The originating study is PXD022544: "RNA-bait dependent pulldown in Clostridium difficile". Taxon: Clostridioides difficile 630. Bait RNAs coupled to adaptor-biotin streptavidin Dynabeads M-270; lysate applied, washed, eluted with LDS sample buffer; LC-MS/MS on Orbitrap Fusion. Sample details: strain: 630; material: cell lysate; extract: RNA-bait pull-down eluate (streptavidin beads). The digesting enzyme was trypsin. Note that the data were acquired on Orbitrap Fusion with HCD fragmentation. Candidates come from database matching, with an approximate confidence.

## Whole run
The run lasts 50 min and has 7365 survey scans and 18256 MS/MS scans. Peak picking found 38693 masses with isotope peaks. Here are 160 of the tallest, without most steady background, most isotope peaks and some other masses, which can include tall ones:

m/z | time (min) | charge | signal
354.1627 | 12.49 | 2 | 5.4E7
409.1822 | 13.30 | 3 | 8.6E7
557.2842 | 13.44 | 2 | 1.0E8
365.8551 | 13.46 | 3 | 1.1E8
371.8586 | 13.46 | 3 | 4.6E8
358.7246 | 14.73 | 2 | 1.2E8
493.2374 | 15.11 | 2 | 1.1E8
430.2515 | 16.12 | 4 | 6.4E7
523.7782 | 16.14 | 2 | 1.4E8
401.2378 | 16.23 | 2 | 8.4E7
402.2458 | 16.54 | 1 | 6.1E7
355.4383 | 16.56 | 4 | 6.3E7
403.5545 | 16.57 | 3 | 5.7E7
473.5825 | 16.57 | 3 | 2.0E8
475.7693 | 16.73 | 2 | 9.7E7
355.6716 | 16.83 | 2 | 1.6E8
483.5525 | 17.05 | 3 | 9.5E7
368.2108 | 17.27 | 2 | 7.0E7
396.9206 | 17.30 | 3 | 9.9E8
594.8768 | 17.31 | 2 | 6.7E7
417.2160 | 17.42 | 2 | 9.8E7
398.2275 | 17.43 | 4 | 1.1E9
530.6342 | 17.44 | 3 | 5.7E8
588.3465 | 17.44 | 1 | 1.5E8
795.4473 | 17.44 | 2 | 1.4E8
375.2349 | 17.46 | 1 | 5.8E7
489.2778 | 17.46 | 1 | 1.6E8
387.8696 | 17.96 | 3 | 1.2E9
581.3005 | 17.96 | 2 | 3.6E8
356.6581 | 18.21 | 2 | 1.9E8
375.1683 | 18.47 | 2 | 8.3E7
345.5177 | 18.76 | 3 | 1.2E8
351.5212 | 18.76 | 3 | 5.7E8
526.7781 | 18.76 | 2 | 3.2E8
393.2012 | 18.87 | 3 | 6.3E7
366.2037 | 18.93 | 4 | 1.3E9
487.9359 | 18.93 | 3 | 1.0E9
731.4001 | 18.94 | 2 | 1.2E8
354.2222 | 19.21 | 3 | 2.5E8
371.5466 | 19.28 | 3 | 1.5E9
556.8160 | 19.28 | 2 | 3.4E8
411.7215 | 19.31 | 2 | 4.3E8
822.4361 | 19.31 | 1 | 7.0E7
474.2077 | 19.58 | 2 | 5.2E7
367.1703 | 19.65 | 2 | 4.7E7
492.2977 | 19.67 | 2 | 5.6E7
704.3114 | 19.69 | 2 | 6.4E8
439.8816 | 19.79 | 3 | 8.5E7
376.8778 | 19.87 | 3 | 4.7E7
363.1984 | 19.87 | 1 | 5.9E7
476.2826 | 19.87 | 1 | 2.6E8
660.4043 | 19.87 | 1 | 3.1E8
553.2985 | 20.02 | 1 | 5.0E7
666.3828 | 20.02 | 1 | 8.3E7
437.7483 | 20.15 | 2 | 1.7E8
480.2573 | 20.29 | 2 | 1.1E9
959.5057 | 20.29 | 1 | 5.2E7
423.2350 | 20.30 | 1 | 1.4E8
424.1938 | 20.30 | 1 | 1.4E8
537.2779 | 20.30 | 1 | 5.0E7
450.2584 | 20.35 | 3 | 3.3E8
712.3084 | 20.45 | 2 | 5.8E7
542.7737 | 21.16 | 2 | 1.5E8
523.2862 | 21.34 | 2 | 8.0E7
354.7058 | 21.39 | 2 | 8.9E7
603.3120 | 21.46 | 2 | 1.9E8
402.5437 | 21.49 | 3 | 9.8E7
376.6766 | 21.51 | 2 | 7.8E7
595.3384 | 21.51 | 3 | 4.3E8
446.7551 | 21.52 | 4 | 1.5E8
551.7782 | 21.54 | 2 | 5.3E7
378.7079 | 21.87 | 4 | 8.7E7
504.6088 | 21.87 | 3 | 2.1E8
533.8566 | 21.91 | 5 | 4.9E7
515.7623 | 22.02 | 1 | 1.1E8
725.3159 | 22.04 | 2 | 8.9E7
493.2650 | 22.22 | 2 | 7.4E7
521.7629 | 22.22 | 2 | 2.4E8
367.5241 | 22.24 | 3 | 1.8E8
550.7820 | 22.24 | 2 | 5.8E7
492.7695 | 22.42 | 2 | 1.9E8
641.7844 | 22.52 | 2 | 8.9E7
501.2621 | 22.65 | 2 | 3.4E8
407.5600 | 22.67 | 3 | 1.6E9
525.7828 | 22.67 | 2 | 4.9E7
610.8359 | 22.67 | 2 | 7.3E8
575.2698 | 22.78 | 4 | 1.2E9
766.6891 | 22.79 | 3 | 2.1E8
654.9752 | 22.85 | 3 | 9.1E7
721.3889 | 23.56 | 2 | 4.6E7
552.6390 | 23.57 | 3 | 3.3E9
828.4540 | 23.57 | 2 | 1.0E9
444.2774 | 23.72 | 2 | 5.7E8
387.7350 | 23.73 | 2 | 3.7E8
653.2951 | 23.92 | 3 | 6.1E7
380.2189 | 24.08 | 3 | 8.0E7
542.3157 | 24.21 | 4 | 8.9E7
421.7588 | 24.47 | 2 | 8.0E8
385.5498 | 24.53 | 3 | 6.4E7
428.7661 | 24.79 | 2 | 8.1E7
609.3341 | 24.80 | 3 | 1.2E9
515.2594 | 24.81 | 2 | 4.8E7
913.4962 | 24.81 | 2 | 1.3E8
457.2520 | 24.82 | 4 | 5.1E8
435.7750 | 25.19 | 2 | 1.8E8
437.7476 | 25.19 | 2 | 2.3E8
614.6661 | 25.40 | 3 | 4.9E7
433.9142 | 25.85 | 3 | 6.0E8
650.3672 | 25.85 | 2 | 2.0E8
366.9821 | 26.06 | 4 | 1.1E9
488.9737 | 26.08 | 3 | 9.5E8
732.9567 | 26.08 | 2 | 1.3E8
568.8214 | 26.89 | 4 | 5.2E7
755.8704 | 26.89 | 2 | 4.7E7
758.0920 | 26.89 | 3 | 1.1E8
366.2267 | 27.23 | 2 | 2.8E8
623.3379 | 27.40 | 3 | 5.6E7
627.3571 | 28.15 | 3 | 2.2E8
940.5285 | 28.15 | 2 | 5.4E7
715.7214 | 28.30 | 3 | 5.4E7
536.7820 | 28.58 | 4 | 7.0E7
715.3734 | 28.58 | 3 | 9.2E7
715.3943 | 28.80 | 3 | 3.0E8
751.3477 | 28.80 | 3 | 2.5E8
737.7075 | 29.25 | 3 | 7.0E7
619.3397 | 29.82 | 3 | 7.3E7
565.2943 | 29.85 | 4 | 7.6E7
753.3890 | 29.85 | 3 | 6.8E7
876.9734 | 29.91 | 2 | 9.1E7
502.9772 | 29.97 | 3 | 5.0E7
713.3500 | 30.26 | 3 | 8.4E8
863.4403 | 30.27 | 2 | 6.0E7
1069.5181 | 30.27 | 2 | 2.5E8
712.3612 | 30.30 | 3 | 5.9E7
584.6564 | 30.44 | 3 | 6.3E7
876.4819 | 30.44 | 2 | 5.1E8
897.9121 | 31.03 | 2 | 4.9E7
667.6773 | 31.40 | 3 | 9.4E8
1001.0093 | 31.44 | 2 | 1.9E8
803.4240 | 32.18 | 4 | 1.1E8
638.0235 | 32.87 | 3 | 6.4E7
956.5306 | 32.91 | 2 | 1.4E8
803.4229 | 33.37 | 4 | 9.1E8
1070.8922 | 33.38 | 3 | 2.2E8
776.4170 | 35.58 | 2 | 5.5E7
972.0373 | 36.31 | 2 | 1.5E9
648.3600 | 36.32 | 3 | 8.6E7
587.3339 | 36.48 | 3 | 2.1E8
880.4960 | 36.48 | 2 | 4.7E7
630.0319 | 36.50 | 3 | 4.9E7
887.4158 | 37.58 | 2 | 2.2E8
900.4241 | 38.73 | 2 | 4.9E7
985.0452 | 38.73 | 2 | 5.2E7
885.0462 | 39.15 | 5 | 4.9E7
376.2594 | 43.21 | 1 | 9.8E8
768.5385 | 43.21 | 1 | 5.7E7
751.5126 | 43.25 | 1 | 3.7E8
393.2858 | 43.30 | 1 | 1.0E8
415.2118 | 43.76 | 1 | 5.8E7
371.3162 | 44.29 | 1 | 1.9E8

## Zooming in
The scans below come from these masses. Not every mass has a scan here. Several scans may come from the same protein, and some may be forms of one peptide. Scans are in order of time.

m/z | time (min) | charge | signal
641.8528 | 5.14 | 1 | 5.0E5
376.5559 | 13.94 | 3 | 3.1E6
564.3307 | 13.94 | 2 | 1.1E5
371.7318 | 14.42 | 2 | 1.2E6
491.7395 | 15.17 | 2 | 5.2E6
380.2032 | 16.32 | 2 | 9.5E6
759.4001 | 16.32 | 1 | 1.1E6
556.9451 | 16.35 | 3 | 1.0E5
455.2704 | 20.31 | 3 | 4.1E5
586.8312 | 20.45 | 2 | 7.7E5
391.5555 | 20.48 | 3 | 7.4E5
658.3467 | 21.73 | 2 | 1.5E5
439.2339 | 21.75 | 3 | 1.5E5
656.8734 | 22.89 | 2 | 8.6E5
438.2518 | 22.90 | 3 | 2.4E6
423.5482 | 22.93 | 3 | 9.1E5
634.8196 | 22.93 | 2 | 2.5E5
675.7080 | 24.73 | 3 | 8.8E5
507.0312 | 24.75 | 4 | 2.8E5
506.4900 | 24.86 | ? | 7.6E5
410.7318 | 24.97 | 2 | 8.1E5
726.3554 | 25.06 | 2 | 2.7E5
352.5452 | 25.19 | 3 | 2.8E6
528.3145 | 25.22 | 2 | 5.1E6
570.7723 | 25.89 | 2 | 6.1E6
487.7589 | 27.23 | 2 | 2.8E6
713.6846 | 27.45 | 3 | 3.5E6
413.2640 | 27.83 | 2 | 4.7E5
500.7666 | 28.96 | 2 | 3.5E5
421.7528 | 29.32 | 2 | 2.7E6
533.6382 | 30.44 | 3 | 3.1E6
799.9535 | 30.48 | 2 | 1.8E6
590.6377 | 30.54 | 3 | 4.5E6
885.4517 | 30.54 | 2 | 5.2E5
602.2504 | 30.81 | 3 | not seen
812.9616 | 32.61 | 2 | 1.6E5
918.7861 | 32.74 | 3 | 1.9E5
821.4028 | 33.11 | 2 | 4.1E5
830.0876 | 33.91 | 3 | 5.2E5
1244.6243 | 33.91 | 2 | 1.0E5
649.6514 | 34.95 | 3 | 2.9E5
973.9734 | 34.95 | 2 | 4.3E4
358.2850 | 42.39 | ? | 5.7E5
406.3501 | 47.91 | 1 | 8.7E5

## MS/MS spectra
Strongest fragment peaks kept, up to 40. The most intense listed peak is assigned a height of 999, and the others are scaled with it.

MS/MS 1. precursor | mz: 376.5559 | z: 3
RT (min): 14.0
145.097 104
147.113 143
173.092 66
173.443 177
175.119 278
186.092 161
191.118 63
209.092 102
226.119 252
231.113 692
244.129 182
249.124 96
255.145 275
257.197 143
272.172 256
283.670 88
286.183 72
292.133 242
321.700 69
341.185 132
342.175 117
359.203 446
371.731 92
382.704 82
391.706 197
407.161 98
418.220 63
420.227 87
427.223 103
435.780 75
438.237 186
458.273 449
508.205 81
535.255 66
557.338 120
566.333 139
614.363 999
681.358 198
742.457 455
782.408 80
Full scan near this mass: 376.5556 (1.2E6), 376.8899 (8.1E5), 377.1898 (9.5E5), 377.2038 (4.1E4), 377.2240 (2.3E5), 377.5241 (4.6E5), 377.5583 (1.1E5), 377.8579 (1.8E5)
Peptide call: AADKKGVVSPR (high, 99%)
From: Cell shape-determining protein MreB (mreB2, Q18B05)
What each peak is: 175.12 is y1; 244.13 is int(DK); 255.15 is y2-NH3; 257.20 is int(KK); 272.17 is y2; 342.18 is y3-NH3; 359.20 is y3; 371.73 is y7++; 435.78 is y8++; 458.27 is y4; 557.34 is y5; 614.36 is y6; 742.46 is y7

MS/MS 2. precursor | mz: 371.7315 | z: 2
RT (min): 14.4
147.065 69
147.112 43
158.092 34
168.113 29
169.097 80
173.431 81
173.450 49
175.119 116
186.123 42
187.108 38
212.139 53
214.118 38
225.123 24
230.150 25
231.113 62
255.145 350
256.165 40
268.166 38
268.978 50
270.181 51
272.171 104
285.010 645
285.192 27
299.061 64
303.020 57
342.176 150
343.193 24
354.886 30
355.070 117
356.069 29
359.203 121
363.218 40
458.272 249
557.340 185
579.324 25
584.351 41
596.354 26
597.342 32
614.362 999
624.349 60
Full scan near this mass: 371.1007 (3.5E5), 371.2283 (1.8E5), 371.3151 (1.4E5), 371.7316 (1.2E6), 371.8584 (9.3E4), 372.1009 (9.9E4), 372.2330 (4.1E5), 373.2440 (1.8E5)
Against scan 1, the neutral mass is about 385.20 Da lighter. Shared peaks include scan 1's y1, y2, y3, y4, y5 and y6.
Peptide call: KGVVSPR (high, 99%)
From: Cell shape-determining protein MreB (mreB2, Q18B05)
What each peak is: 158.09 is y1-NH3; 168.11 is b2-H2O; 169.10 is b2-NH3; 175.12 is y1; 186.12 is b2; 187.11 is int(VS); 255.15 is y2-NH3; 256.17 is int(GVV); 268.17 is b3-NH3; 272.17 is y2; 285.19 is b3; 342.18 is y3-NH3; 359.20 is y3; 363.22 is precursor-NH3++; 458.27 is y4; 557.34 is y5; 596.35 is y6-H2O; 614.36 is y6

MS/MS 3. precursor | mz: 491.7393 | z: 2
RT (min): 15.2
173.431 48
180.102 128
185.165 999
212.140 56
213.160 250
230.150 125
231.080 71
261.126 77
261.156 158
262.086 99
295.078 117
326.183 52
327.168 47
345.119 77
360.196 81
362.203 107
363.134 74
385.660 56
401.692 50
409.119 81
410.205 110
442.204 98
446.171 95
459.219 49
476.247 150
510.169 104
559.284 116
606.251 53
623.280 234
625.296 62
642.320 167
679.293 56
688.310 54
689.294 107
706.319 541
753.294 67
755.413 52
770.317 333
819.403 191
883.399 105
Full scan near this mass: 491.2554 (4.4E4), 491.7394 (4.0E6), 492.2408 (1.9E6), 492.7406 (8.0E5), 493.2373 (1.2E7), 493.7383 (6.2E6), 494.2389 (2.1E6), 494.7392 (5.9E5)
Peptide call: VLM[Oxidation]M[Oxidation]NTKN (high, 99%)
From: Cell shape-determining protein MreB (mreB2, Q18B05)
What each peak is: 185.17 is a2; 212.14 is int(TK-H2O); 213.16 is b2; 230.15 is int(TK); 261.13 is int(LM[Oxidation]); 261.16 is y2; 262.09 is int(M[Oxidation]N); 295.08 is int(M[Oxidation]M[Oxidation]); 360.20 is b3; 362.20 is y3; 363.13 is int(M[Oxidation]NT); 385.66 is y6++; 409.12 is int(M[Oxidation]M[Oxidation]N); 410.21 is y7-CH4SO++; 442.20 is y7++; 459.22 is y4-NH3; 476.25 is y4; 510.17 is int(M[Oxidation]M[Oxidation]NT); 559.28 is y5-CH4SO; 606.25 is y5-NH3; 623.28 is y5; 706.32 is y6-CH4SO; 753.29 is y6-NH3; 770.32 is y6; 819.40 is y7-CH4SO; 883.40 is y7

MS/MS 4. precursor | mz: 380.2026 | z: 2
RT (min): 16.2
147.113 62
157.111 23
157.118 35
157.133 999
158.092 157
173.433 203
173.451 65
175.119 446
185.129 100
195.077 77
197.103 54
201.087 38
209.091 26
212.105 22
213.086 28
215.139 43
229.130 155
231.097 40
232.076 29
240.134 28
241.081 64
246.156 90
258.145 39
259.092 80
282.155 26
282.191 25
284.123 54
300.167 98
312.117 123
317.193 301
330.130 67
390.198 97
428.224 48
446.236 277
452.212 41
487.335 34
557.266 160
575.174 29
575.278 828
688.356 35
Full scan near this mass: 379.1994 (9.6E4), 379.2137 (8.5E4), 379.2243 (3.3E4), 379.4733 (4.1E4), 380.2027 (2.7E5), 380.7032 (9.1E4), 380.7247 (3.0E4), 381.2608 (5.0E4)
Peptide call: AIEEAAR (high, 99%)
From: Cell shape-determining protein MreB (mreB2, Q18B05)
What each peak is: 157.13 is a2; 158.09 is y1-NH3; 175.12 is y1; 185.13 is b2; 201.09 is int(EA); 229.13 is y2-NH3; 231.10 is int(EE-CO); 241.08 is int(EE-H2O); 246.16 is y2; 259.09 is int(EE); 300.17 is y3-NH3; 312.12 is int(EEA-H2O); 317.19 is y3; 330.13 is int(EEA); 428.22 is y4-H2O; 446.24 is y4; 557.27 is y5-H2O; 575.28 is y5; 688.36 is y6

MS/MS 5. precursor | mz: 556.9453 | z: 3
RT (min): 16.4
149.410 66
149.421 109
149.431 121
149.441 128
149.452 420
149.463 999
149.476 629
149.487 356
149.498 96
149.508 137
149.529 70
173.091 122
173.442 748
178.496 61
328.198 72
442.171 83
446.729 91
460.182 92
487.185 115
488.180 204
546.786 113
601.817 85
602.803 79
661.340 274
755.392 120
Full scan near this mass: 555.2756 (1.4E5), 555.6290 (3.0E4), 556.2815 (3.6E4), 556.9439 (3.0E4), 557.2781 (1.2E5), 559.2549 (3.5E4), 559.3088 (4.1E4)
Peptide call: EAFTQSIHNHSNRK (fairly high, 90%)
From: Transcriptional regulator, sigma-54 dependent (CD630_27000, Q183D3)
What each peak is: 173.09 is a2; 446.73 is y7++; 546.79 is y9++; 601.82 is y10-H2O++; 661.34 is y11++; 755.39 is y6

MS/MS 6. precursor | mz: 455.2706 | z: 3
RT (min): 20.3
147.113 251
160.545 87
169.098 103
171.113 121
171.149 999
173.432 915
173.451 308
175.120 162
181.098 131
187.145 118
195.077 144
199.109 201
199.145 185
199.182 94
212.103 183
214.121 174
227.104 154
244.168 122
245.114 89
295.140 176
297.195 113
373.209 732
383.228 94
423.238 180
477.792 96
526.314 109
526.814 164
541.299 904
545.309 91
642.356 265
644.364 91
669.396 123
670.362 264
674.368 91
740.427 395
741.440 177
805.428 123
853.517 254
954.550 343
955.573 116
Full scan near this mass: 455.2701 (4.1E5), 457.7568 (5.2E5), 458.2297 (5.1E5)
Peptide call: VVNPTLAKPAPEK (high, 99%)
From: non-specific serine/threonine protein kinase (stk, Q182R7)
What each peak is: 147.11 is y1; 169.10 is int(PA); 171.11 is int(PT-CO); 171.15 is a2; 181.10 is int(PT-H2O); 199.11 is int(PT); 199.15 is b2; 212.10 is int(NP); 214.12 is int(VN); 227.10 is int(PE); 297.20 is int(AKP); 373.21 is y3; 383.23 is int(PTLA); 477.79 is y9++; 526.31 is y10++; 541.30 is y5; 669.40 is y6; 740.43 is y7; 853.52 is y8

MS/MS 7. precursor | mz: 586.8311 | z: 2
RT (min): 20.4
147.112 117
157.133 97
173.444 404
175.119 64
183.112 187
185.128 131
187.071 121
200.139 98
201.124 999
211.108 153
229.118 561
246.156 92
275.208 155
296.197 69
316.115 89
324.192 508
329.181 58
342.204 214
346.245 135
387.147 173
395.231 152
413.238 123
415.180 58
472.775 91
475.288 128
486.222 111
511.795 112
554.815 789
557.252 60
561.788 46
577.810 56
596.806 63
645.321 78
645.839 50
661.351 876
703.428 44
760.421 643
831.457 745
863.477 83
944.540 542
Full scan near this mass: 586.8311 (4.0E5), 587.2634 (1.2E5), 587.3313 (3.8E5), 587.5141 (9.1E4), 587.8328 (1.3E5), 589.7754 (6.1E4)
Peptide call: EVLAVGEEAKK (high, 99%)
From: Cell shape-determining protein MreB (mreB2, Q18B05)
What each peak is: 147.11 is y1; 157.13 is int(LA-CO); 185.13 is int(LA); 187.07 is int(GE); 200.14 is int(AK); 201.12 is a2; 211.11 is b2-H2O; 229.12 is b2; 275.21 is y2; 316.12 is int(GEE); 324.19 is b3-H2O; 329.18 is int(EAK); 342.20 is b3; 346.25 is y3; 395.23 is b4-H2O; 413.24 is b4; 415.18 is int(VGEE); 472.78 is y9++; 475.29 is y4; 661.35 is y6; 760.42 is y7; 831.46 is y8; 944.54 is y9

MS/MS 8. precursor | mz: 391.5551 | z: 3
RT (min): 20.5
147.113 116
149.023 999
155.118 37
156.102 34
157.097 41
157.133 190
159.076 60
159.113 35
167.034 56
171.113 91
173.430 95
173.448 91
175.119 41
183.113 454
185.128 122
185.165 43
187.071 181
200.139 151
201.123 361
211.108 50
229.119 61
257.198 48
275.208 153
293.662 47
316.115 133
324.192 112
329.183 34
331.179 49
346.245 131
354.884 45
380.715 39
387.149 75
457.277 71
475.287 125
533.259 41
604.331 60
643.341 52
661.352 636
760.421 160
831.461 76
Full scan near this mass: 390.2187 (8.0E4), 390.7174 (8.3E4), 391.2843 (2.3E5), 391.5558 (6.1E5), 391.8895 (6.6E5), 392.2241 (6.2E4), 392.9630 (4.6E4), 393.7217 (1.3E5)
The same neutral mass as scan 7, at another charge and at about the same time. Shared peaks include that scan's b2, y1, y2, y3, y4, y6, y7 and y8.
Peptide call: EVLAVGEEAKK (high, 99%)
From: Cell shape-determining protein MreB (mreB2, Q18B05)
What each peak is: 147.11 is y1; 157.10 is int(VG); 157.13 is int(LA-CO); 159.08 is int(GE-CO); 171.11 is int(AV); 185.13 is int(LA); 187.07 is int(GE); 200.14 is int(AK); 201.12 is a2; 211.11 is b2-H2O; 229.12 is b2; 257.20 is y2-H2O; 275.21 is y2; 293.66 is y5-H2O++; 316.12 is int(GEE); 324.19 is b3-H2O; 329.18 is int(EAK); 331.18 is y6++; 346.25 is y3; 380.72 is y7++; 387.15 is int(GEEA); 457.28 is y4-H2O; 475.29 is y4; 604.33 is y5; 643.34 is y6-H2O; 661.35 is y6; 760.42 is y7; 831.46 is y8

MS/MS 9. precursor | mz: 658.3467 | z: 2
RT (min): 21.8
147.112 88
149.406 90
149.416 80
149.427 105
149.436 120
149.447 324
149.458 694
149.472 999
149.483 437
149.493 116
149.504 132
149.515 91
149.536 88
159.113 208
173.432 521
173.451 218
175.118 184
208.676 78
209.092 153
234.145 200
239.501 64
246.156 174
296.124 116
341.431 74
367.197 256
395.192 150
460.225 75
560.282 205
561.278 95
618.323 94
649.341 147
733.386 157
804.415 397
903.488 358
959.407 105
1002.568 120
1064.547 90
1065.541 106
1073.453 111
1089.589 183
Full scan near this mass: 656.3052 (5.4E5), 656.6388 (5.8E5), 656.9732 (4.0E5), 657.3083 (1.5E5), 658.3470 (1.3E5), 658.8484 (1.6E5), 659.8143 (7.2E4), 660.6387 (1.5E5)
Peptide call: EPSVVAIRDDSK (high, 99%)
From: Cell shape-determining protein MreB (mreB2, Q18B05)
What each peak is: 147.11 is y1; 209.09 is b2-H2O; 234.15 is y2; 296.12 is b3-H2O; 367.20 is y6++; 395.19 is b4-H2O; 649.34 is precursor-H2O++; 733.39 is y6; 804.42 is y7; 903.49 is y8; 1002.57 is y9; 1064.55 is b10-H2O; 1065.54 is b10-NH3; 1089.59 is y10

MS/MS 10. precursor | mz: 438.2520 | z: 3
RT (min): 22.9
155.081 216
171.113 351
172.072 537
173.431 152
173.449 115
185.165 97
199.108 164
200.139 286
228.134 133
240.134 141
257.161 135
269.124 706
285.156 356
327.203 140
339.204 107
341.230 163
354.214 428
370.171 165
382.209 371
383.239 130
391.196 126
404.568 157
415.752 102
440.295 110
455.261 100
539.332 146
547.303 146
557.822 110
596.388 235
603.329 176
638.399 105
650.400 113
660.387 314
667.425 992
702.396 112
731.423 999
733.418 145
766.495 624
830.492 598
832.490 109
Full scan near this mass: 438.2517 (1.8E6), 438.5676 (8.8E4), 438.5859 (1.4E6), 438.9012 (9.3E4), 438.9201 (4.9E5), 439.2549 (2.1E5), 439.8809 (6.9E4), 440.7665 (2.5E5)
Peptide call: TPGNIVAIRPM[Oxidation]K (high, 99%)
From: Cell shape-determining protein MreB (mreB2, Q18B05)
What each peak is: 171.11 is a2; 199.11 is b2; 228.13 is a3; 269.12 is int(PGN); 285.16 is int(GNI); 327.20 is y3-CH4SO; 341.23 is int(AIR); 370.17 is b4; 382.21 is int(PGNI); 404.57 is y11+++; 415.75 is y7++; 440.30 is int(VAIR); 547.30 is y4; 557.82 is y10++; 596.39 is y5-CH4SO; 660.39 is y5; 667.43 is y6-CH4SO; 731.42 is y6; 766.50 is y7-CH4SO; 830.49 is y7

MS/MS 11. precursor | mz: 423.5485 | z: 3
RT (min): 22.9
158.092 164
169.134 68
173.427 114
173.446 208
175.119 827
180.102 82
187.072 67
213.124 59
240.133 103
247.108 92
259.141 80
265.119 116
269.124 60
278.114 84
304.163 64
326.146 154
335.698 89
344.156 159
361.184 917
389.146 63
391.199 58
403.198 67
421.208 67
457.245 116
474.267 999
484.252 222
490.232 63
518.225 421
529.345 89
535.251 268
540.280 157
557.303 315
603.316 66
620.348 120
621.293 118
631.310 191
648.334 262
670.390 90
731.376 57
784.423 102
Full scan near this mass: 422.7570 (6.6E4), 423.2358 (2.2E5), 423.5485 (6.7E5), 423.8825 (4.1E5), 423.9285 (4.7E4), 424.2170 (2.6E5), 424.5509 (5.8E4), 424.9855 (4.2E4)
Peptide call: KEYNLM[Oxidation]IGER (high, 99%)
From: Cell shape-determining protein MreB (mreB2, Q18B05)
What each peak is: 158.09 is y1-NH3; 175.12 is y1; 187.07 is int(GE); 240.13 is b2-H2O; 278.11 is int(YN); 304.16 is y2; 344.16 is y3-NH3; 361.18 is y3; 391.20 is int(YNL); 403.20 is b3-H2O; 421.21 is b3; 457.25 is y4-NH3; 474.27 is y4; 518.23 is b4-NH3; 535.25 is b4; 557.30 is y5-CH4SO; 631.31 is b5-NH3; 648.33 is b5; 670.39 is y6-CH4SO; 731.38 is b6-CH4SO

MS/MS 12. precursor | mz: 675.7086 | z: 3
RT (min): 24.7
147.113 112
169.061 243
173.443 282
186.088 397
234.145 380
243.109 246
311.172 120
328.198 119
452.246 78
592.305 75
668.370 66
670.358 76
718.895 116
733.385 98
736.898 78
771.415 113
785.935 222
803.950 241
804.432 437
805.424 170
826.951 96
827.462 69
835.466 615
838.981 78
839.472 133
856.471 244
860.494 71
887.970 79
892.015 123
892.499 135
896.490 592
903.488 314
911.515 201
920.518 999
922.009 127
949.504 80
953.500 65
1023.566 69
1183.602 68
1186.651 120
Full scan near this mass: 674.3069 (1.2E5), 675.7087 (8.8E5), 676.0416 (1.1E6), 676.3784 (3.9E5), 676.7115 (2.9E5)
Against scan 9, this peptide measures about 709.43 Da heavier. The peaks in common include scan 9's y1, y2, y6, y7 and y8.
Peptide call: GQGIVVREPSVVAIRDDSK (high, 99%)
From: Cell shape-determining protein MreB (mreB2, Q18B05)
What each peak is: 147.11 is y1; 169.06 is b2-NH3; 186.09 is b2; 234.15 is y2; 243.11 is b3; 452.25 is y8++; 733.39 is y6; 785.94 is y14++; 804.43 is y7; 826.95 is y15-NH3++; 835.47 is y15++; 838.98 is b16++; 839.47 is b8; 887.97 is b17-NH3++; 892.02 is y16++; 896.49 is b17++; 903.49 is y8; 911.52 is y17-H2O++; 920.52 is y17++; 1023.57 is b10; 1186.65 is y11

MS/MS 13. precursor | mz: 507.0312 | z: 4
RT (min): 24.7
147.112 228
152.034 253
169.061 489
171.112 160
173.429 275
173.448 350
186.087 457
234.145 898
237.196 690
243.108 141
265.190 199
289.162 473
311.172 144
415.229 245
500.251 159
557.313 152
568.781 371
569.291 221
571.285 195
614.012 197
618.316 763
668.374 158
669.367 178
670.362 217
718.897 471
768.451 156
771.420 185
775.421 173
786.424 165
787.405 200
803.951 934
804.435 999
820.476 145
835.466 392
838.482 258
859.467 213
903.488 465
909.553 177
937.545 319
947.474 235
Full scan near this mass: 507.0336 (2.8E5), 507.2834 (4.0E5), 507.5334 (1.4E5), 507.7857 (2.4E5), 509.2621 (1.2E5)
Same neutral mass as scan 12, in a different charge state and at about the same time. Shared peaks include that scan's b2, b3, y1, y2, y8 and y15++.
Peptide call: GQGIVVREPSVVAIRDDSK (fairly high, 90%)
From: Cell shape-determining protein MreB (mreB2, Q18B05)
What each peak is: 147.11 is y1; 169.06 is b2-NH3; 186.09 is b2; 234.15 is y2; 243.11 is b3; 557.31 is y15+++; 614.01 is y17+++; 835.47 is y15++; 903.49 is y8

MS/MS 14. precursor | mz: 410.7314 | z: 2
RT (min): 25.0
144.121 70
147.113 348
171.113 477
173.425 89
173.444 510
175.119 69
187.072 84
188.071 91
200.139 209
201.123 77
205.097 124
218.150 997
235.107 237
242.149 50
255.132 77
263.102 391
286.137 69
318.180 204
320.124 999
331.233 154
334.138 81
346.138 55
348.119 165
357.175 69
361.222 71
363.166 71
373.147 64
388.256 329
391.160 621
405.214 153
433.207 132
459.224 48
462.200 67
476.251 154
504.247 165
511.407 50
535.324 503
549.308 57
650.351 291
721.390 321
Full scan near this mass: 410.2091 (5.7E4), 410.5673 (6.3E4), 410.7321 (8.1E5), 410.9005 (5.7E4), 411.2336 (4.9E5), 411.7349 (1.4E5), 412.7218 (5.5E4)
Peptide call: VADFGIAK (high, 99%)
From: non-specific serine/threonine protein kinase (stk, Q182R7)
What each peak is: 147.11 is y1; 171.11 is b2; 187.07 is int(AD); 200.14 is y2-H2O; 201.12 is y2-NH3; 205.10 is int(FG); 218.15 is y2; 235.11 is int(DF-CO); 242.15 is int(GIA); 263.10 is int(DF); 286.14 is b3; 318.18 is int(FGI); 320.12 is int(DFG); 331.23 is y3; 334.14 is int(ADF); 388.26 is y4; 391.16 is int(ADFG); 405.21 is a4; 433.21 is b4; 535.32 is y5; 650.35 is y6; 721.39 is y7

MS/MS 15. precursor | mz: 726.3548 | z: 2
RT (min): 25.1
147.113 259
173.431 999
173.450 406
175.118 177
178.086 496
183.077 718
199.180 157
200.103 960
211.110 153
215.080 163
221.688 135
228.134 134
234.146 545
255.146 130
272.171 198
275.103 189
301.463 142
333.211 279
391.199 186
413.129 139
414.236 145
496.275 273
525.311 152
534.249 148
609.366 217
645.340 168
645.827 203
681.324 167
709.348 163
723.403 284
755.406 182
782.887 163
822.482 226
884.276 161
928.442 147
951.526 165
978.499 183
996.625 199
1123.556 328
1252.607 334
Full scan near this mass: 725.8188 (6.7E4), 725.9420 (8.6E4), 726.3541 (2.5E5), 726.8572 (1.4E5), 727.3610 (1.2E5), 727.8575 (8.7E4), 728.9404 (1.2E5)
Peptide call: AQEGDEVNLYVSK (high, 99%)
From: non-specific serine/threonine protein kinase (stk, Q182R7)
What each peak is: 147.11 is y1; 183.08 is b2-NH3; 200.10 is b2; 228.13 is int(NL); 234.15 is y2; 333.21 is y3; 391.20 is int(NLY); 496.28 is y4; 609.37 is y5; 723.40 is y6; 822.48 is y7; 951.53 is y8; 1123.56 is y10; 1252.61 is y11

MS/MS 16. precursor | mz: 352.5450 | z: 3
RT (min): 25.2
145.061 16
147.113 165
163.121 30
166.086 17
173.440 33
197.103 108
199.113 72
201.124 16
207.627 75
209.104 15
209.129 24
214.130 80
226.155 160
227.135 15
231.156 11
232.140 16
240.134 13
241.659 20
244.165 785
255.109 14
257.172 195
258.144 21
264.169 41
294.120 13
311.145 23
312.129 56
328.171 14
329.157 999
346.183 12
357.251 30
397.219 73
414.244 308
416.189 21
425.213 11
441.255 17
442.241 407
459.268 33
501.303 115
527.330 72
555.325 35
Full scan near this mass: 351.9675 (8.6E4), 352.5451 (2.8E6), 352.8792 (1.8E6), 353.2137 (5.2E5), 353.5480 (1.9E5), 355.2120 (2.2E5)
Peptide call: GRDLISGLPK (high, 99%)
From: Cell shape-determining protein MreB (mreB2, Q18B05)
What each peak is: 145.06 is int(SG); 147.11 is y1; 197.10 is b2-NH3; 201.12 is int(IS); 214.13 is b2; 226.16 is y2-H2O; 240.13 is int(ISG-H2O); 244.17 is y2; 258.14 is int(ISG); 311.15 is b3-H2O; 312.13 is b3-NH3; 329.16 is b3; 357.25 is y3; 414.24 is a4; 425.21 is b4-NH3; 442.24 is b4; 501.30 is y5; 527.33 is a5; 555.33 is b5

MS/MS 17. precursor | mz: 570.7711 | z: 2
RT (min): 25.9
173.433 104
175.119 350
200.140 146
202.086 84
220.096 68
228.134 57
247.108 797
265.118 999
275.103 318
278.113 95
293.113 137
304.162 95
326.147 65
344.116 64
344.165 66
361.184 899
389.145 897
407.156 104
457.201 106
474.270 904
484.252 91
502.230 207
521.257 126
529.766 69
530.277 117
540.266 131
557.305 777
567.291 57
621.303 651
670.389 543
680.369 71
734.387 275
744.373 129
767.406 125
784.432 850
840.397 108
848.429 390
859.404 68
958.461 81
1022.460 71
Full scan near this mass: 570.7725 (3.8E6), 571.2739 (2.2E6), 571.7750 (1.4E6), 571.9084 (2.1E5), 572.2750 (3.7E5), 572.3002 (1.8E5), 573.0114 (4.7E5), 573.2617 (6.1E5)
Compared with scan 11, this peptide measures about 128.10 Da lighter. Recurring here: scan 11's y1, y2, y3 and y4. Shifted by that mass: that scan's b3 to 293.11 (b2 here), b4 to 407.16 (b3 here).
Peptide call: EYNLM[Oxidation]IGER (high, 99%)
From: Cell shape-determining protein MreB (mreB2, Q18B05)
What each peak is: 175.12 is y1; 200.14 is int(NL-CO); 228.13 is int(NL); 265.12 is a2; 275.10 is b2-H2O; 278.11 is int(YN); 293.11 is b2; 304.16 is y2; 361.18 is y3; 389.15 is b3-H2O; 407.16 is b3; 474.27 is y4; 502.23 is b4-H2O; 557.31 is y5-CH4SO; 621.30 is y5; 670.39 is y6-CH4SO; 734.39 is y6; 784.43 is y7-CH4SO; 848.43 is y7

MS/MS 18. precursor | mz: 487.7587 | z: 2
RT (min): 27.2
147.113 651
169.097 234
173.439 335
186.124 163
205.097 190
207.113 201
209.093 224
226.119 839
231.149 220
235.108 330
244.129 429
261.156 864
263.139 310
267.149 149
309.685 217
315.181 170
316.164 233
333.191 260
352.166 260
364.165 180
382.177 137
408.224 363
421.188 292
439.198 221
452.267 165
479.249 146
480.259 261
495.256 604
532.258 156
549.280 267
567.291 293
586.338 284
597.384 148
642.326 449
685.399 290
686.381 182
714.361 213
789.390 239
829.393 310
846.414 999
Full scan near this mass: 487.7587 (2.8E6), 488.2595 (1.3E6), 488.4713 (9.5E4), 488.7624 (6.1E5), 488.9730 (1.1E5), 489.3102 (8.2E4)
Peptide call: KGFFSFNK (high, 99%)
From: Cell shape-determining protein MreB (mreB2, Q18B05)
What each peak is: 147.11 is y1; 169.10 is b2-NH3; 186.12 is b2; 205.10 is int(GF); 207.11 is int(FS-CO); 235.11 is int(FS); 244.13 is y2-NH3; 261.16 is y2; 315.18 is b3-H2O; 316.16 is b3-NH3; 333.19 is b3; 352.17 is int(GFF); 364.17 is int(FFS-H2O); 382.18 is int(FFS); 408.22 is y3; 439.20 is int(GFFS); 452.27 is a4; 479.25 is precursor-NH3++; 480.26 is b4; 495.26 is y4; 549.28 is b5-H2O; 567.29 is b5; 642.33 is y5; 714.36 is b6; 789.39 is y6; 829.39 is y7-NH3; 846.41 is y7

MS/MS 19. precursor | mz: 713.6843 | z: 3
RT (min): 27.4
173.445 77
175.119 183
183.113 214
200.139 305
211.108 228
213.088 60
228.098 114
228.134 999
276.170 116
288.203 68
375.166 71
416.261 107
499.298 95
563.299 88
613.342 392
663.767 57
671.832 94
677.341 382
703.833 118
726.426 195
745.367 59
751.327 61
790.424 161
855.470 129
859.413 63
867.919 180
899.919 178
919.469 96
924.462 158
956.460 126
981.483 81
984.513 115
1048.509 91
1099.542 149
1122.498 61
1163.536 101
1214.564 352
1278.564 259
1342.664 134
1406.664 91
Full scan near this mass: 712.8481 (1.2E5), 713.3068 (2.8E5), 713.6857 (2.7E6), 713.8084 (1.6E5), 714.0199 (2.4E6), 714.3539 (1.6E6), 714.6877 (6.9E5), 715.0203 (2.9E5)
Peptide call: INIGSTFKDDEEINM[Oxidation]QIR (high, 99%)
From: Cell shape-determining protein MreB (mreB2, Q18B05)
What each peak is: 175.12 is y1; 200.14 is a2; 211.11 is b2-NH3; 228.13 is b2; 276.17 is int(FK); 288.20 is y2; 416.26 is y3; 499.30 is y4-CH4SO; 563.30 is y4; 613.34 is y5-CH4SO; 671.83 is y11-CH4SO++; 677.34 is y5; 703.83 is y11++; 726.43 is y6-CH4SO; 790.42 is y6; 855.47 is y7-CH4SO; 867.92 is y15-CH4SO++; 899.92 is y15++; 919.47 is y7; 924.46 is y16-CH4SO++; 956.46 is y16++; 984.51 is y8-CH4SO; 1048.51 is y8; 1099.54 is y9-CH4SO; 1163.54 is y9; 1214.56 is y10-CH4SO; 1278.56 is y10; 1342.66 is y11-CH4SO; 1406.66 is y11

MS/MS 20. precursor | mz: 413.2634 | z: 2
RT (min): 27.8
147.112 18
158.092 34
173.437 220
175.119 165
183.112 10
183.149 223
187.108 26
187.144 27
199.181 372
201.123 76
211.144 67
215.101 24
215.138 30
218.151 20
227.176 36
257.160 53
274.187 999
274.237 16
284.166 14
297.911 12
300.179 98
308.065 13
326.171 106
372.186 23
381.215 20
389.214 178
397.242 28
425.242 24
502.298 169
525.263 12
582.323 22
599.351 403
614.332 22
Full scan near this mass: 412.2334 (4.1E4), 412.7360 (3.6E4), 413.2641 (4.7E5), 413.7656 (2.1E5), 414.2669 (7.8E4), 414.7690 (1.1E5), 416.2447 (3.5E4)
Peptide call: IIPIDVR (high, 99%)
From: Transcriptional regulator, sigma-54 dependent (CD630_27000, Q183D3)
What each peak is: 158.09 is y1-NH3; 175.12 is y1; 183.15 is int(IP-CO); 187.11 is int(DV-CO); 199.18 is a2; 211.14 is int(IP); 215.10 is int(DV); 227.18 is b2; 257.16 is y2-NH3; 274.19 is y2; 300.18 is y5++; 326.17 is int(PID); 372.19 is y3-NH3; 389.21 is y3; 425.24 is int(PIDV); 502.30 is y4; 582.32 is y5-NH3; 599.35 is y5

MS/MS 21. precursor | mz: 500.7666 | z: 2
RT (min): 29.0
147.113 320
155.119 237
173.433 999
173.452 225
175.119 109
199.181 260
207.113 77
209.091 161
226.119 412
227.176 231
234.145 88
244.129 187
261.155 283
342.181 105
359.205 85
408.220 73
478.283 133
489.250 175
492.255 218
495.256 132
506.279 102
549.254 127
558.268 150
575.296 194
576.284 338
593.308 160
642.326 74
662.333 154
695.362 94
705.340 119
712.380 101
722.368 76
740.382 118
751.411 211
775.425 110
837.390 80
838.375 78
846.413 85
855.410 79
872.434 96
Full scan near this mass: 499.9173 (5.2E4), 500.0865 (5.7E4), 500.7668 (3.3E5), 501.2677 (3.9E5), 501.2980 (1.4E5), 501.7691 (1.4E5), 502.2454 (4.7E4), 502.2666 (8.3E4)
Compared with scan 18, this peptide measures about 26.02 Da heavier. Shared peaks include scan 18's y1, y2, y3, y4, y5 and y7. Shifted by that mass: that scan's b3 to 359.21, b4 to 506.28, b5 to 593.31, b6 to 740.38.
Peptide call: [Delta:H(2)C(2)]-KGFFSFNK (fairly high, 90%)
From: Cell shape-determining protein MreB (mreB2, Q18B05)
What each peak is: 147.11 is y1; 155.12 is b1; 244.13 is y2-NH3; 261.16 is y2; 342.18 is b3-NH3; 359.21 is b3; 408.22 is y3; 478.28 is a4; 489.25 is b4-NH3; 492.26 is precursor-NH3++; 495.26 is y4; 506.28 is b4; 575.30 is b5-H2O; 576.28 is b5-NH3; 593.31 is b5; 642.33 is y5; 712.38 is a6; 722.37 is b6-H2O; 740.38 is b6; 837.39 is b7-NH3; 846.41 is y7

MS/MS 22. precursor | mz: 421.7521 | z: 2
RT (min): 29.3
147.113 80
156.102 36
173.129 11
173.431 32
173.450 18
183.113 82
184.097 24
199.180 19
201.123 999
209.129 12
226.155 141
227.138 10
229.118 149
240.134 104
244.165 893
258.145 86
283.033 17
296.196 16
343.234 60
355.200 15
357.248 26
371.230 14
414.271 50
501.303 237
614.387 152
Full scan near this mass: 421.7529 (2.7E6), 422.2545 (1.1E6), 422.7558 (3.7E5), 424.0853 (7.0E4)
Relative to scan 16, the neutral mass is about 213.12 Da lighter. Recurring here: scan 16's y1, y2, y3 and y5. Moved by the same mass: scan 16's b4 to 229.12 (b2 here).
Peptide call: DLISGLPK (high, 99%)
From: Cell shape-determining protein MreB (mreB2, Q18B05)
What each peak is: 147.11 is y1; 201.12 is a2; 226.16 is y2-H2O; 227.14 is y2-NH3; 229.12 is b2; 240.13 is int(ISG-H2O); 244.17 is y2; 258.15 is int(ISG); 355.20 is int(SGLP); 357.25 is y3; 371.23 is int(LISG); 414.27 is y4; 501.30 is y5; 614.39 is y6

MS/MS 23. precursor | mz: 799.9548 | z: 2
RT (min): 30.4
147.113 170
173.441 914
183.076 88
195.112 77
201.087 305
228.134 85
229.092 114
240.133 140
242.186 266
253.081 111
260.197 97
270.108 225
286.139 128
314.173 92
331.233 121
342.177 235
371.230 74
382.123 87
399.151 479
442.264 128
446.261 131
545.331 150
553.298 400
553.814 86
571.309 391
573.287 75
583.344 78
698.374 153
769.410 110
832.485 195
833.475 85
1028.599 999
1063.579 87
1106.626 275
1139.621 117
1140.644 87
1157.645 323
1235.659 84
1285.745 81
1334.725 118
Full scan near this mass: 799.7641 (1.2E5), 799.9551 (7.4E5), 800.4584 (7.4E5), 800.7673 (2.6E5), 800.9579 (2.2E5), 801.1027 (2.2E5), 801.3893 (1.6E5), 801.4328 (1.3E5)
Peptide call: EALKEPVSSIVDAIK (high, 99%)
From: Cell shape-determining protein MreB (mreB2, Q18B05)
What each peak is: 147.11 is y1; 183.08 is b2-H2O; 201.09 is b2; 242.19 is y2-H2O; 260.20 is y2; 286.14 is int(VDA); 314.17 is b3; 331.23 is y3; 371.23 is int(LKE); 442.26 is b4; 446.26 is y4; 545.33 is y5; 553.30 is b5-H2O; 571.31 is b5; 583.34 is int(PVSSIV); 832.49 is y8; 1028.60 is y10; 1139.62 is y11-H2O; 1157.65 is y11; 1285.75 is y12

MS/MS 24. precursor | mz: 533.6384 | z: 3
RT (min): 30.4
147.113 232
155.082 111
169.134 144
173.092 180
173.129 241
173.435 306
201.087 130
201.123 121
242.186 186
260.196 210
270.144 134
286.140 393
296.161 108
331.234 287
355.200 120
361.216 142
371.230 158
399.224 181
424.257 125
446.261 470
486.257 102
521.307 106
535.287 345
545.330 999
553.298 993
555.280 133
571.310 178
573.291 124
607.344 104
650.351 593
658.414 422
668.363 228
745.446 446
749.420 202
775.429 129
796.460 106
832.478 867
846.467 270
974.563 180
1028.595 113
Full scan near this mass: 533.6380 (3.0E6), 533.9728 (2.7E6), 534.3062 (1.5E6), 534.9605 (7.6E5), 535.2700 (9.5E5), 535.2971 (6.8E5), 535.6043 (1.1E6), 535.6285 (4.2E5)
Same neutral mass as scan 23, in a different charge state and at about the same time. Shared peaks include that scan's b5, y1, y2, y3, y4, y5, y8 and y10.
Peptide call: EALKEPVSSIVDAIK (high, 99%)
From: Cell shape-determining protein MreB (mreB2, Q18B05)
What each peak is: 147.11 is y1; 173.09 is a2; 173.13 is int(SI-CO); 201.09 is b2; 201.12 is int(SI); 242.19 is y2-H2O; 260.20 is y2; 286.14 is int(VDA); 296.16 is b3-H2O; 331.23 is y3; 355.20 is int(KEP); 371.23 is int(LKE); 399.22 is int(IVDA); 424.26 is b4-H2O; 446.26 is y4; 545.33 is y5; 553.30 is b5-H2O; 571.31 is b5; 650.35 is b6-H2O; 658.41 is y6; 668.36 is b6; 745.45 is y7; 749.42 is b7-H2O; 832.48 is y8; 1028.60 is y10

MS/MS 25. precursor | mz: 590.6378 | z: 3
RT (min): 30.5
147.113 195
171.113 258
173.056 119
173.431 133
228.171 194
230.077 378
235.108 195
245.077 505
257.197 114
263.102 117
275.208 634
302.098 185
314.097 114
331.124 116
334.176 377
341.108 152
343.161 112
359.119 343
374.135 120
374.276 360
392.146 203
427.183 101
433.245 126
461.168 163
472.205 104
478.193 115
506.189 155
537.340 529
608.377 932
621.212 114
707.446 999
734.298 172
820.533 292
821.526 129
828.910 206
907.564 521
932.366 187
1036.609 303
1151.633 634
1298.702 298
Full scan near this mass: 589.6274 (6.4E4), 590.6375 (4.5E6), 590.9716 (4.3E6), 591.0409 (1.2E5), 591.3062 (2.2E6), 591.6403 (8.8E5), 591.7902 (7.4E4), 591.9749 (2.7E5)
Peptide call: IGGDEFDESIVAYVKK (high, 99%)
From: Cell shape-determining protein MreB (mreB2, Q18B05)
What each peak is: 147.11 is y1; 171.11 is b2; 173.06 is int(GD); 228.17 is int(VK); 230.08 is int(GGD); 235.11 is int(AY); 245.08 is int(DE); 257.20 is y2-H2O; 263.10 is int(FD); 275.21 is y2; 302.10 is int(GDE); 334.18 is int(VAY); 343.16 is b4; 359.12 is int(GGDE); 374.14 is int(DEF-H2O); 374.28 is y3; 392.15 is int(DEF); 433.25 is int(VAYV); 472.21 is b5; 537.34 is y4; 608.38 is y5; 707.45 is y6; 734.30 is b7; 820.53 is y7; 828.91 is y15++; 907.56 is y8; 932.37 is b9-H2O; 1036.61 is y9; 1151.63 is y10; 1298.70 is y11

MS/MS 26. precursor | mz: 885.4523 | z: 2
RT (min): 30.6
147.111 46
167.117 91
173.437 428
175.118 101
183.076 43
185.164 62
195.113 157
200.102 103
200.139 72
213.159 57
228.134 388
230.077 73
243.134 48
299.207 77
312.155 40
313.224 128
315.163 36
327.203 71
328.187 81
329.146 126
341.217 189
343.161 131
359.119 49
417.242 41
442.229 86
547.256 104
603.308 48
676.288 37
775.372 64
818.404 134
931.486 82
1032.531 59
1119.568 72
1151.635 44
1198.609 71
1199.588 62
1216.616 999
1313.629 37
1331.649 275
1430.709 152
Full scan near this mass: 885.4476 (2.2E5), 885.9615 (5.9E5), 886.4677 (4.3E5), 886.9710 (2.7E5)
Same neutral mass as scan 25, in a different charge state and at about the same time. The peaks in common include that scan's b4, y1 and y10.
Peptide call: IGGDEFDESIVAYVKK (fairly high, 90%)
From: Cell shape-determining protein MreB (mreB2, Q18B05)
What each peak is: 147.11 is y1; 200.14 is a3; 228.13 is b3; 343.16 is b4; 1151.64 is y10

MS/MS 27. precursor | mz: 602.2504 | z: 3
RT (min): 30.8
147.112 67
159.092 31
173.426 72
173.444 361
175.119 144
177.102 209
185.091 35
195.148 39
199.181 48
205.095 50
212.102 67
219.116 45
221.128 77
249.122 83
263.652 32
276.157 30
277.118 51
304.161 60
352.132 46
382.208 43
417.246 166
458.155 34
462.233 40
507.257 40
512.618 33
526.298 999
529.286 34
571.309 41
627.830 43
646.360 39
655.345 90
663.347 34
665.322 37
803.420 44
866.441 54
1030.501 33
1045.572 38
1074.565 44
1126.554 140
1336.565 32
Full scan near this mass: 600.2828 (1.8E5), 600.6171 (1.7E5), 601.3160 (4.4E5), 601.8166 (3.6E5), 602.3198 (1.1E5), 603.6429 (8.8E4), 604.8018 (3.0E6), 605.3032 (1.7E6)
Peptide call: unidentified
Several fragments fit a peptide of similar m/z: GFM[Oxidation]VVKPYGYALWEK, charge 3, m/z 601.98; its peaks: 147.11 is y1; 205.10 is b2; 276.16 is y2; 352.13 is b3; 462.23 is y3; 646.36 is y5; 866.44 is y7; 1126.55 is y9

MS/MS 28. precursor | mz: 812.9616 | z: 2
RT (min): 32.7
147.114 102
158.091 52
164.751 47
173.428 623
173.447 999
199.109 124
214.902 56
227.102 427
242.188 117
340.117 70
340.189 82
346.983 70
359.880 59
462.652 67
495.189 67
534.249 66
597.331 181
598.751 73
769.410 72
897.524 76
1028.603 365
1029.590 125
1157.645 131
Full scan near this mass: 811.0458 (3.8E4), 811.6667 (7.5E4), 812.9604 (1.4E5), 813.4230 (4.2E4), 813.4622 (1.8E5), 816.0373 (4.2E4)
Peptide call: [Delta:H(2)C(2)]-EALKEPVSSIVDAIK (low, 40%)
From: Cell shape-determining protein MreB (mreB2, Q18B05), if the peptide is right
What each peak is: 147.11 is y1; 199.11 is a2; 227.10 is b2; 242.19 is y2-H2O; 340.19 is b3; 597.33 is b5; 1028.60 is y10; 1157.65 is y11

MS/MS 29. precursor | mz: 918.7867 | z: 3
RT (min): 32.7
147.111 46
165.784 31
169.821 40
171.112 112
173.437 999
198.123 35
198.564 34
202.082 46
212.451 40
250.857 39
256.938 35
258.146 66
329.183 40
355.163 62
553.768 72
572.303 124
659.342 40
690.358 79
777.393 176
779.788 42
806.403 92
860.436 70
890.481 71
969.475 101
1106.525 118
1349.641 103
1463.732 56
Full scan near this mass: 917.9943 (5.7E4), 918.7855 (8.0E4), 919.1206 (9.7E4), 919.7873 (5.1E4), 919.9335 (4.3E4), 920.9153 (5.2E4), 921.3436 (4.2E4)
Peptide call: AVSNSTM[Oxidation]TNIGSIIGSVHYFSPEQAK (fairly high, 90%)
From: non-specific serine/threonine protein kinase (stk, Q182R7)
What each peak is: 147.11 is y1; 171.11 is b2; 258.15 is b3; 329.18 is y3-NH3; 355.16 is b4-NH3; 553.77 is y9++; 572.30 is y5; 659.34 is y6; 806.40 is y7; 860.44 is y16++; 969.48 is y8; 1106.53 is y9; 1349.64 is y12

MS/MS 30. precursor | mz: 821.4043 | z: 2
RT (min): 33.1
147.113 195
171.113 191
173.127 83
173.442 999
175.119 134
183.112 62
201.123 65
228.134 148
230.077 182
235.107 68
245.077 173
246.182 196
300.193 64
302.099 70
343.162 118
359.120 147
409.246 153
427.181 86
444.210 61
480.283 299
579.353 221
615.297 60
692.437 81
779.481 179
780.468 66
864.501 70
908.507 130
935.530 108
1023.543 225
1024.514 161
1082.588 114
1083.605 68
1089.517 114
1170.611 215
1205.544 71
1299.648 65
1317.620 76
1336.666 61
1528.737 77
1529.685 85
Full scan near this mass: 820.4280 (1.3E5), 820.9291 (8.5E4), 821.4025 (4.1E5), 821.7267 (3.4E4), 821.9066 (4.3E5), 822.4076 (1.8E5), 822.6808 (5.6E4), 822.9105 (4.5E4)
Compared with scan 26, this peptide measures about 128.10 Da lighter. The peaks in common include scan 26's b3, b4 and y1. Shifted by that mass: that scan's y10 to 1023.54 (y9 here).
Peptide call: IGGDEFDESIVAYVK (high, 99%)
From: Cell shape-determining protein MreB (mreB2, Q18B05)
What each peak is: 147.11 is y1; 171.11 is b2; 173.13 is int(SI-CO); 183.11 is int(SI-H2O); 201.12 is int(SI); 228.13 is b3; 230.08 is int(GGD); 235.11 is int(AY); 245.08 is int(DE); 246.18 is y2; 300.19 is int(SIV); 302.10 is int(GDE); 343.16 is b4; 359.12 is int(GGDE); 409.25 is y3; 480.28 is y4; 579.35 is y5; 692.44 is y6; 908.51 is y8; 1023.54 is y9; 1170.61 is y10; 1299.65 is y11; 1528.74 is y14

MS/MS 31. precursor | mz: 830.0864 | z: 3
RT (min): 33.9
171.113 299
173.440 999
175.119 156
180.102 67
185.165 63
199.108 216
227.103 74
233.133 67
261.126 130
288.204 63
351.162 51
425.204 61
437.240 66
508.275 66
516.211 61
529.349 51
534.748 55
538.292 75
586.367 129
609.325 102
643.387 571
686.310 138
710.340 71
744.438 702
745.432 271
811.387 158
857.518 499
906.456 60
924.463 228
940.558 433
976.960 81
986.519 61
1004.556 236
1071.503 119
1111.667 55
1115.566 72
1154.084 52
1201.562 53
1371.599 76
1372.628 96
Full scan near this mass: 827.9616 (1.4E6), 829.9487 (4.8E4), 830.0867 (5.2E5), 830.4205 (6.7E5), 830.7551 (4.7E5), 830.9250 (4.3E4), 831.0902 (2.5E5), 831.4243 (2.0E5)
Peptide call: TPPELASDIM[Oxidation]ENGIM[Oxidation]LTGGGALLR (high, 99%)
From: Cell shape-determining protein MreB (mreB2, Q18B05)
What each peak is: 171.11 is a2; 175.12 is y1; 199.11 is b2; 227.10 is int(PE); 233.13 is int(IM[Oxidation]-CO); 261.13 is int(IM[Oxidation]); 288.20 is y2; 425.20 is b4; 437.24 is int(PPEL); 508.28 is int(PPELA); 529.35 is y5; 538.29 is b5; 586.37 is y6; 609.33 is b6; 643.39 is y7; 744.44 is y8; 811.39 is b8; 857.52 is y9; 906.46 is b9-H2O; 924.46 is b9; 940.56 is y10-CH4SO; 1004.56 is y10; 1071.50 is b10; 1371.60 is b13

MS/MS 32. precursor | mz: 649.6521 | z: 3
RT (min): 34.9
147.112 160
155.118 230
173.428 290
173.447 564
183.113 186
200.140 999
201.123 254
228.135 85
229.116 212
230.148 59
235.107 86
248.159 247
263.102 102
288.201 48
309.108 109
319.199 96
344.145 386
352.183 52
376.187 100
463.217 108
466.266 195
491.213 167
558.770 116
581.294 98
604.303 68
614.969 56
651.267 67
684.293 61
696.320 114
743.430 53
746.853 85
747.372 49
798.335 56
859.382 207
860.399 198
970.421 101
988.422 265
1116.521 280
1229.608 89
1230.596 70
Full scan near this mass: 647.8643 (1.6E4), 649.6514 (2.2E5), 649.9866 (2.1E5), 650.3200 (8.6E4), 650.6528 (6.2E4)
Peptide call: NIDLDFIKEYDDFATK (high, 99%)
From: non-specific serine/threonine protein kinase (stk, Q182R7)
What each peak is: 147.11 is y1; 200.14 is a2; 201.12 is int(ID-CO); 228.14 is b2; 229.12 is int(ID); 230.15 is y2-H2O; 235.11 is int(DF-CO); 248.16 is y2; 263.10 is int(DF); 319.20 is y3; 344.15 is int(DLD); 376.19 is int(LDF); 466.27 is y4; 491.21 is int(DLDF); 558.77 is y9++; 581.29 is y5; 696.32 is y6; 859.38 is y7; 860.40 is y14++; 970.42 is y8-H2O; 988.42 is y8; 1116.52 is y9; 1229.61 is y10

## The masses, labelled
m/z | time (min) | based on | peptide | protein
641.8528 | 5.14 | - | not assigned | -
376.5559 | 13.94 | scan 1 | AADKKGVVSPR | mreB2
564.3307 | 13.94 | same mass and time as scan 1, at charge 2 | AADKKGVVSPR | mreB2
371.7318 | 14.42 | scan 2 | KGVVSPR | mreB2
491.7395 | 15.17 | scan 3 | VLM[Oxidation]M[Oxidation]NTKN | mreB2
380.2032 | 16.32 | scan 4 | AIEEAAR | mreB2
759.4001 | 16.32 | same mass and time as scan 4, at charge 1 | AIEEAAR | mreB2
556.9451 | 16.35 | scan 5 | EAFTQSIHNHSNRK | Transcriptional regulator, sigma-54 dependent (Q183D3)
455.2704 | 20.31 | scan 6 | VVNPTLAKPAPEK | stk
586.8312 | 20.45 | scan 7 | EVLAVGEEAKK | mreB2
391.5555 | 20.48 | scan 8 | EVLAVGEEAKK | mreB2
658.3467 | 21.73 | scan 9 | EPSVVAIRDDSK | mreB2
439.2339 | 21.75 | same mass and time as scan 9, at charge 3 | EPSVVAIRDDSK | mreB2
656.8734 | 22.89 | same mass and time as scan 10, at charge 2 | TPGNIVAIRPM[Oxidation]K | mreB2
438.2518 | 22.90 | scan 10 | TPGNIVAIRPM[Oxidation]K | mreB2
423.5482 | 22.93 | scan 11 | KEYNLM[Oxidation]IGER | mreB2
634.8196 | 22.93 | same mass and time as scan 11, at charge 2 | KEYNLM[Oxidation]IGER | mreB2
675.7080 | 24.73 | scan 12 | GQGIVVREPSVVAIRDDSK | mreB2
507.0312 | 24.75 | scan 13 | GQGIVVREPSVVAIRDDSK | mreB2
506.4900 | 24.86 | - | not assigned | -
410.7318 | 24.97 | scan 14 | VADFGIAK | stk
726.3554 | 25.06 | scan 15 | AQEGDEVNLYVSK | stk
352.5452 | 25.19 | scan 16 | GRDLISGLPK | mreB2
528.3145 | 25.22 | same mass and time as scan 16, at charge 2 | GRDLISGLPK | mreB2
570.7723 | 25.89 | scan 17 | EYNLM[Oxidation]IGER | mreB2
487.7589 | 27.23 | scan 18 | KGFFSFNK | mreB2
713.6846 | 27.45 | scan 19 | INIGSTFKDDEEINM[Oxidation]QIR | mreB2
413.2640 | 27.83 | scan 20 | IIPIDVR | Transcriptional regulator, sigma-54 dependent (Q183D3)
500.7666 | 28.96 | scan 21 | [Delta:H(2)C(2)]-KGFFSFNK | mreB2
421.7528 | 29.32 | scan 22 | DLISGLPK | mreB2
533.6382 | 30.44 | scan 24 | EALKEPVSSIVDAIK | mreB2
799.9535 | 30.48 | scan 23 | EALKEPVSSIVDAIK | mreB2
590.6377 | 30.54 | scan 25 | IGGDEFDESIVAYVKK | mreB2
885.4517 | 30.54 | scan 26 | IGGDEFDESIVAYVKK | mreB2
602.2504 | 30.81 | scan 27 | not assigned | -
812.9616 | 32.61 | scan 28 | [Delta:H(2)C(2)]-EALKEPVSSIVDAIK (only a guess) | mreB2, if the peptide is right
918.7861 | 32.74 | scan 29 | AVSNSTM[Oxidation]TNIGSIIGSVHYFSPEQAK | stk
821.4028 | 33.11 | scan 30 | IGGDEFDESIVAYVK | mreB2
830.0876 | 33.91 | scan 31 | TPPELASDIM[Oxidation]ENGIM[Oxidation]LTGGGALLR | mreB2
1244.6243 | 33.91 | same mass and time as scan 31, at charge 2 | TPPELASDIM[Oxidation]ENGIM[Oxidation]LTGGGALLR | mreB2
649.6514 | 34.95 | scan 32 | NIDLDFIKEYDDFATK | stk
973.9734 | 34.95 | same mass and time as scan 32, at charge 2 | NIDLDFIKEYDDFATK | stk
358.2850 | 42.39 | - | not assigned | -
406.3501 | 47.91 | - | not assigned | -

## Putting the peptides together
- Scans 1, 2, 3, 4, 7, 8, 9, 10, 11, 12, 13, 16, 17, 18, 19, 21, 22, 23, 24, 25, 26, 30 and 31: 18 peptides of Cell shape-determining protein MreB (mreB2, Q18B05). These scans cover residues 10-17, 37-66, 71-82, 103-113, 129-135, 193-217, 224-251, 262-276, 282-305 and 346-353 of its 353 residues. Scan 28 may belong here too.
- Scans 5 and 20: 2 peptides of Transcriptional regulator, sigma-54 dependent (CD630_27000, Q183D3). These scans cover residues 374-387 and 469-475 of its 674 residues.
- Scans 6, 14, 15, 29 and 32: 5 peptides of non-specific serine/threonine protein kinase (stk, Q182R7). These scans cover residues 150-183, 273-288, 298-310 and 528-540 of its 669 residues.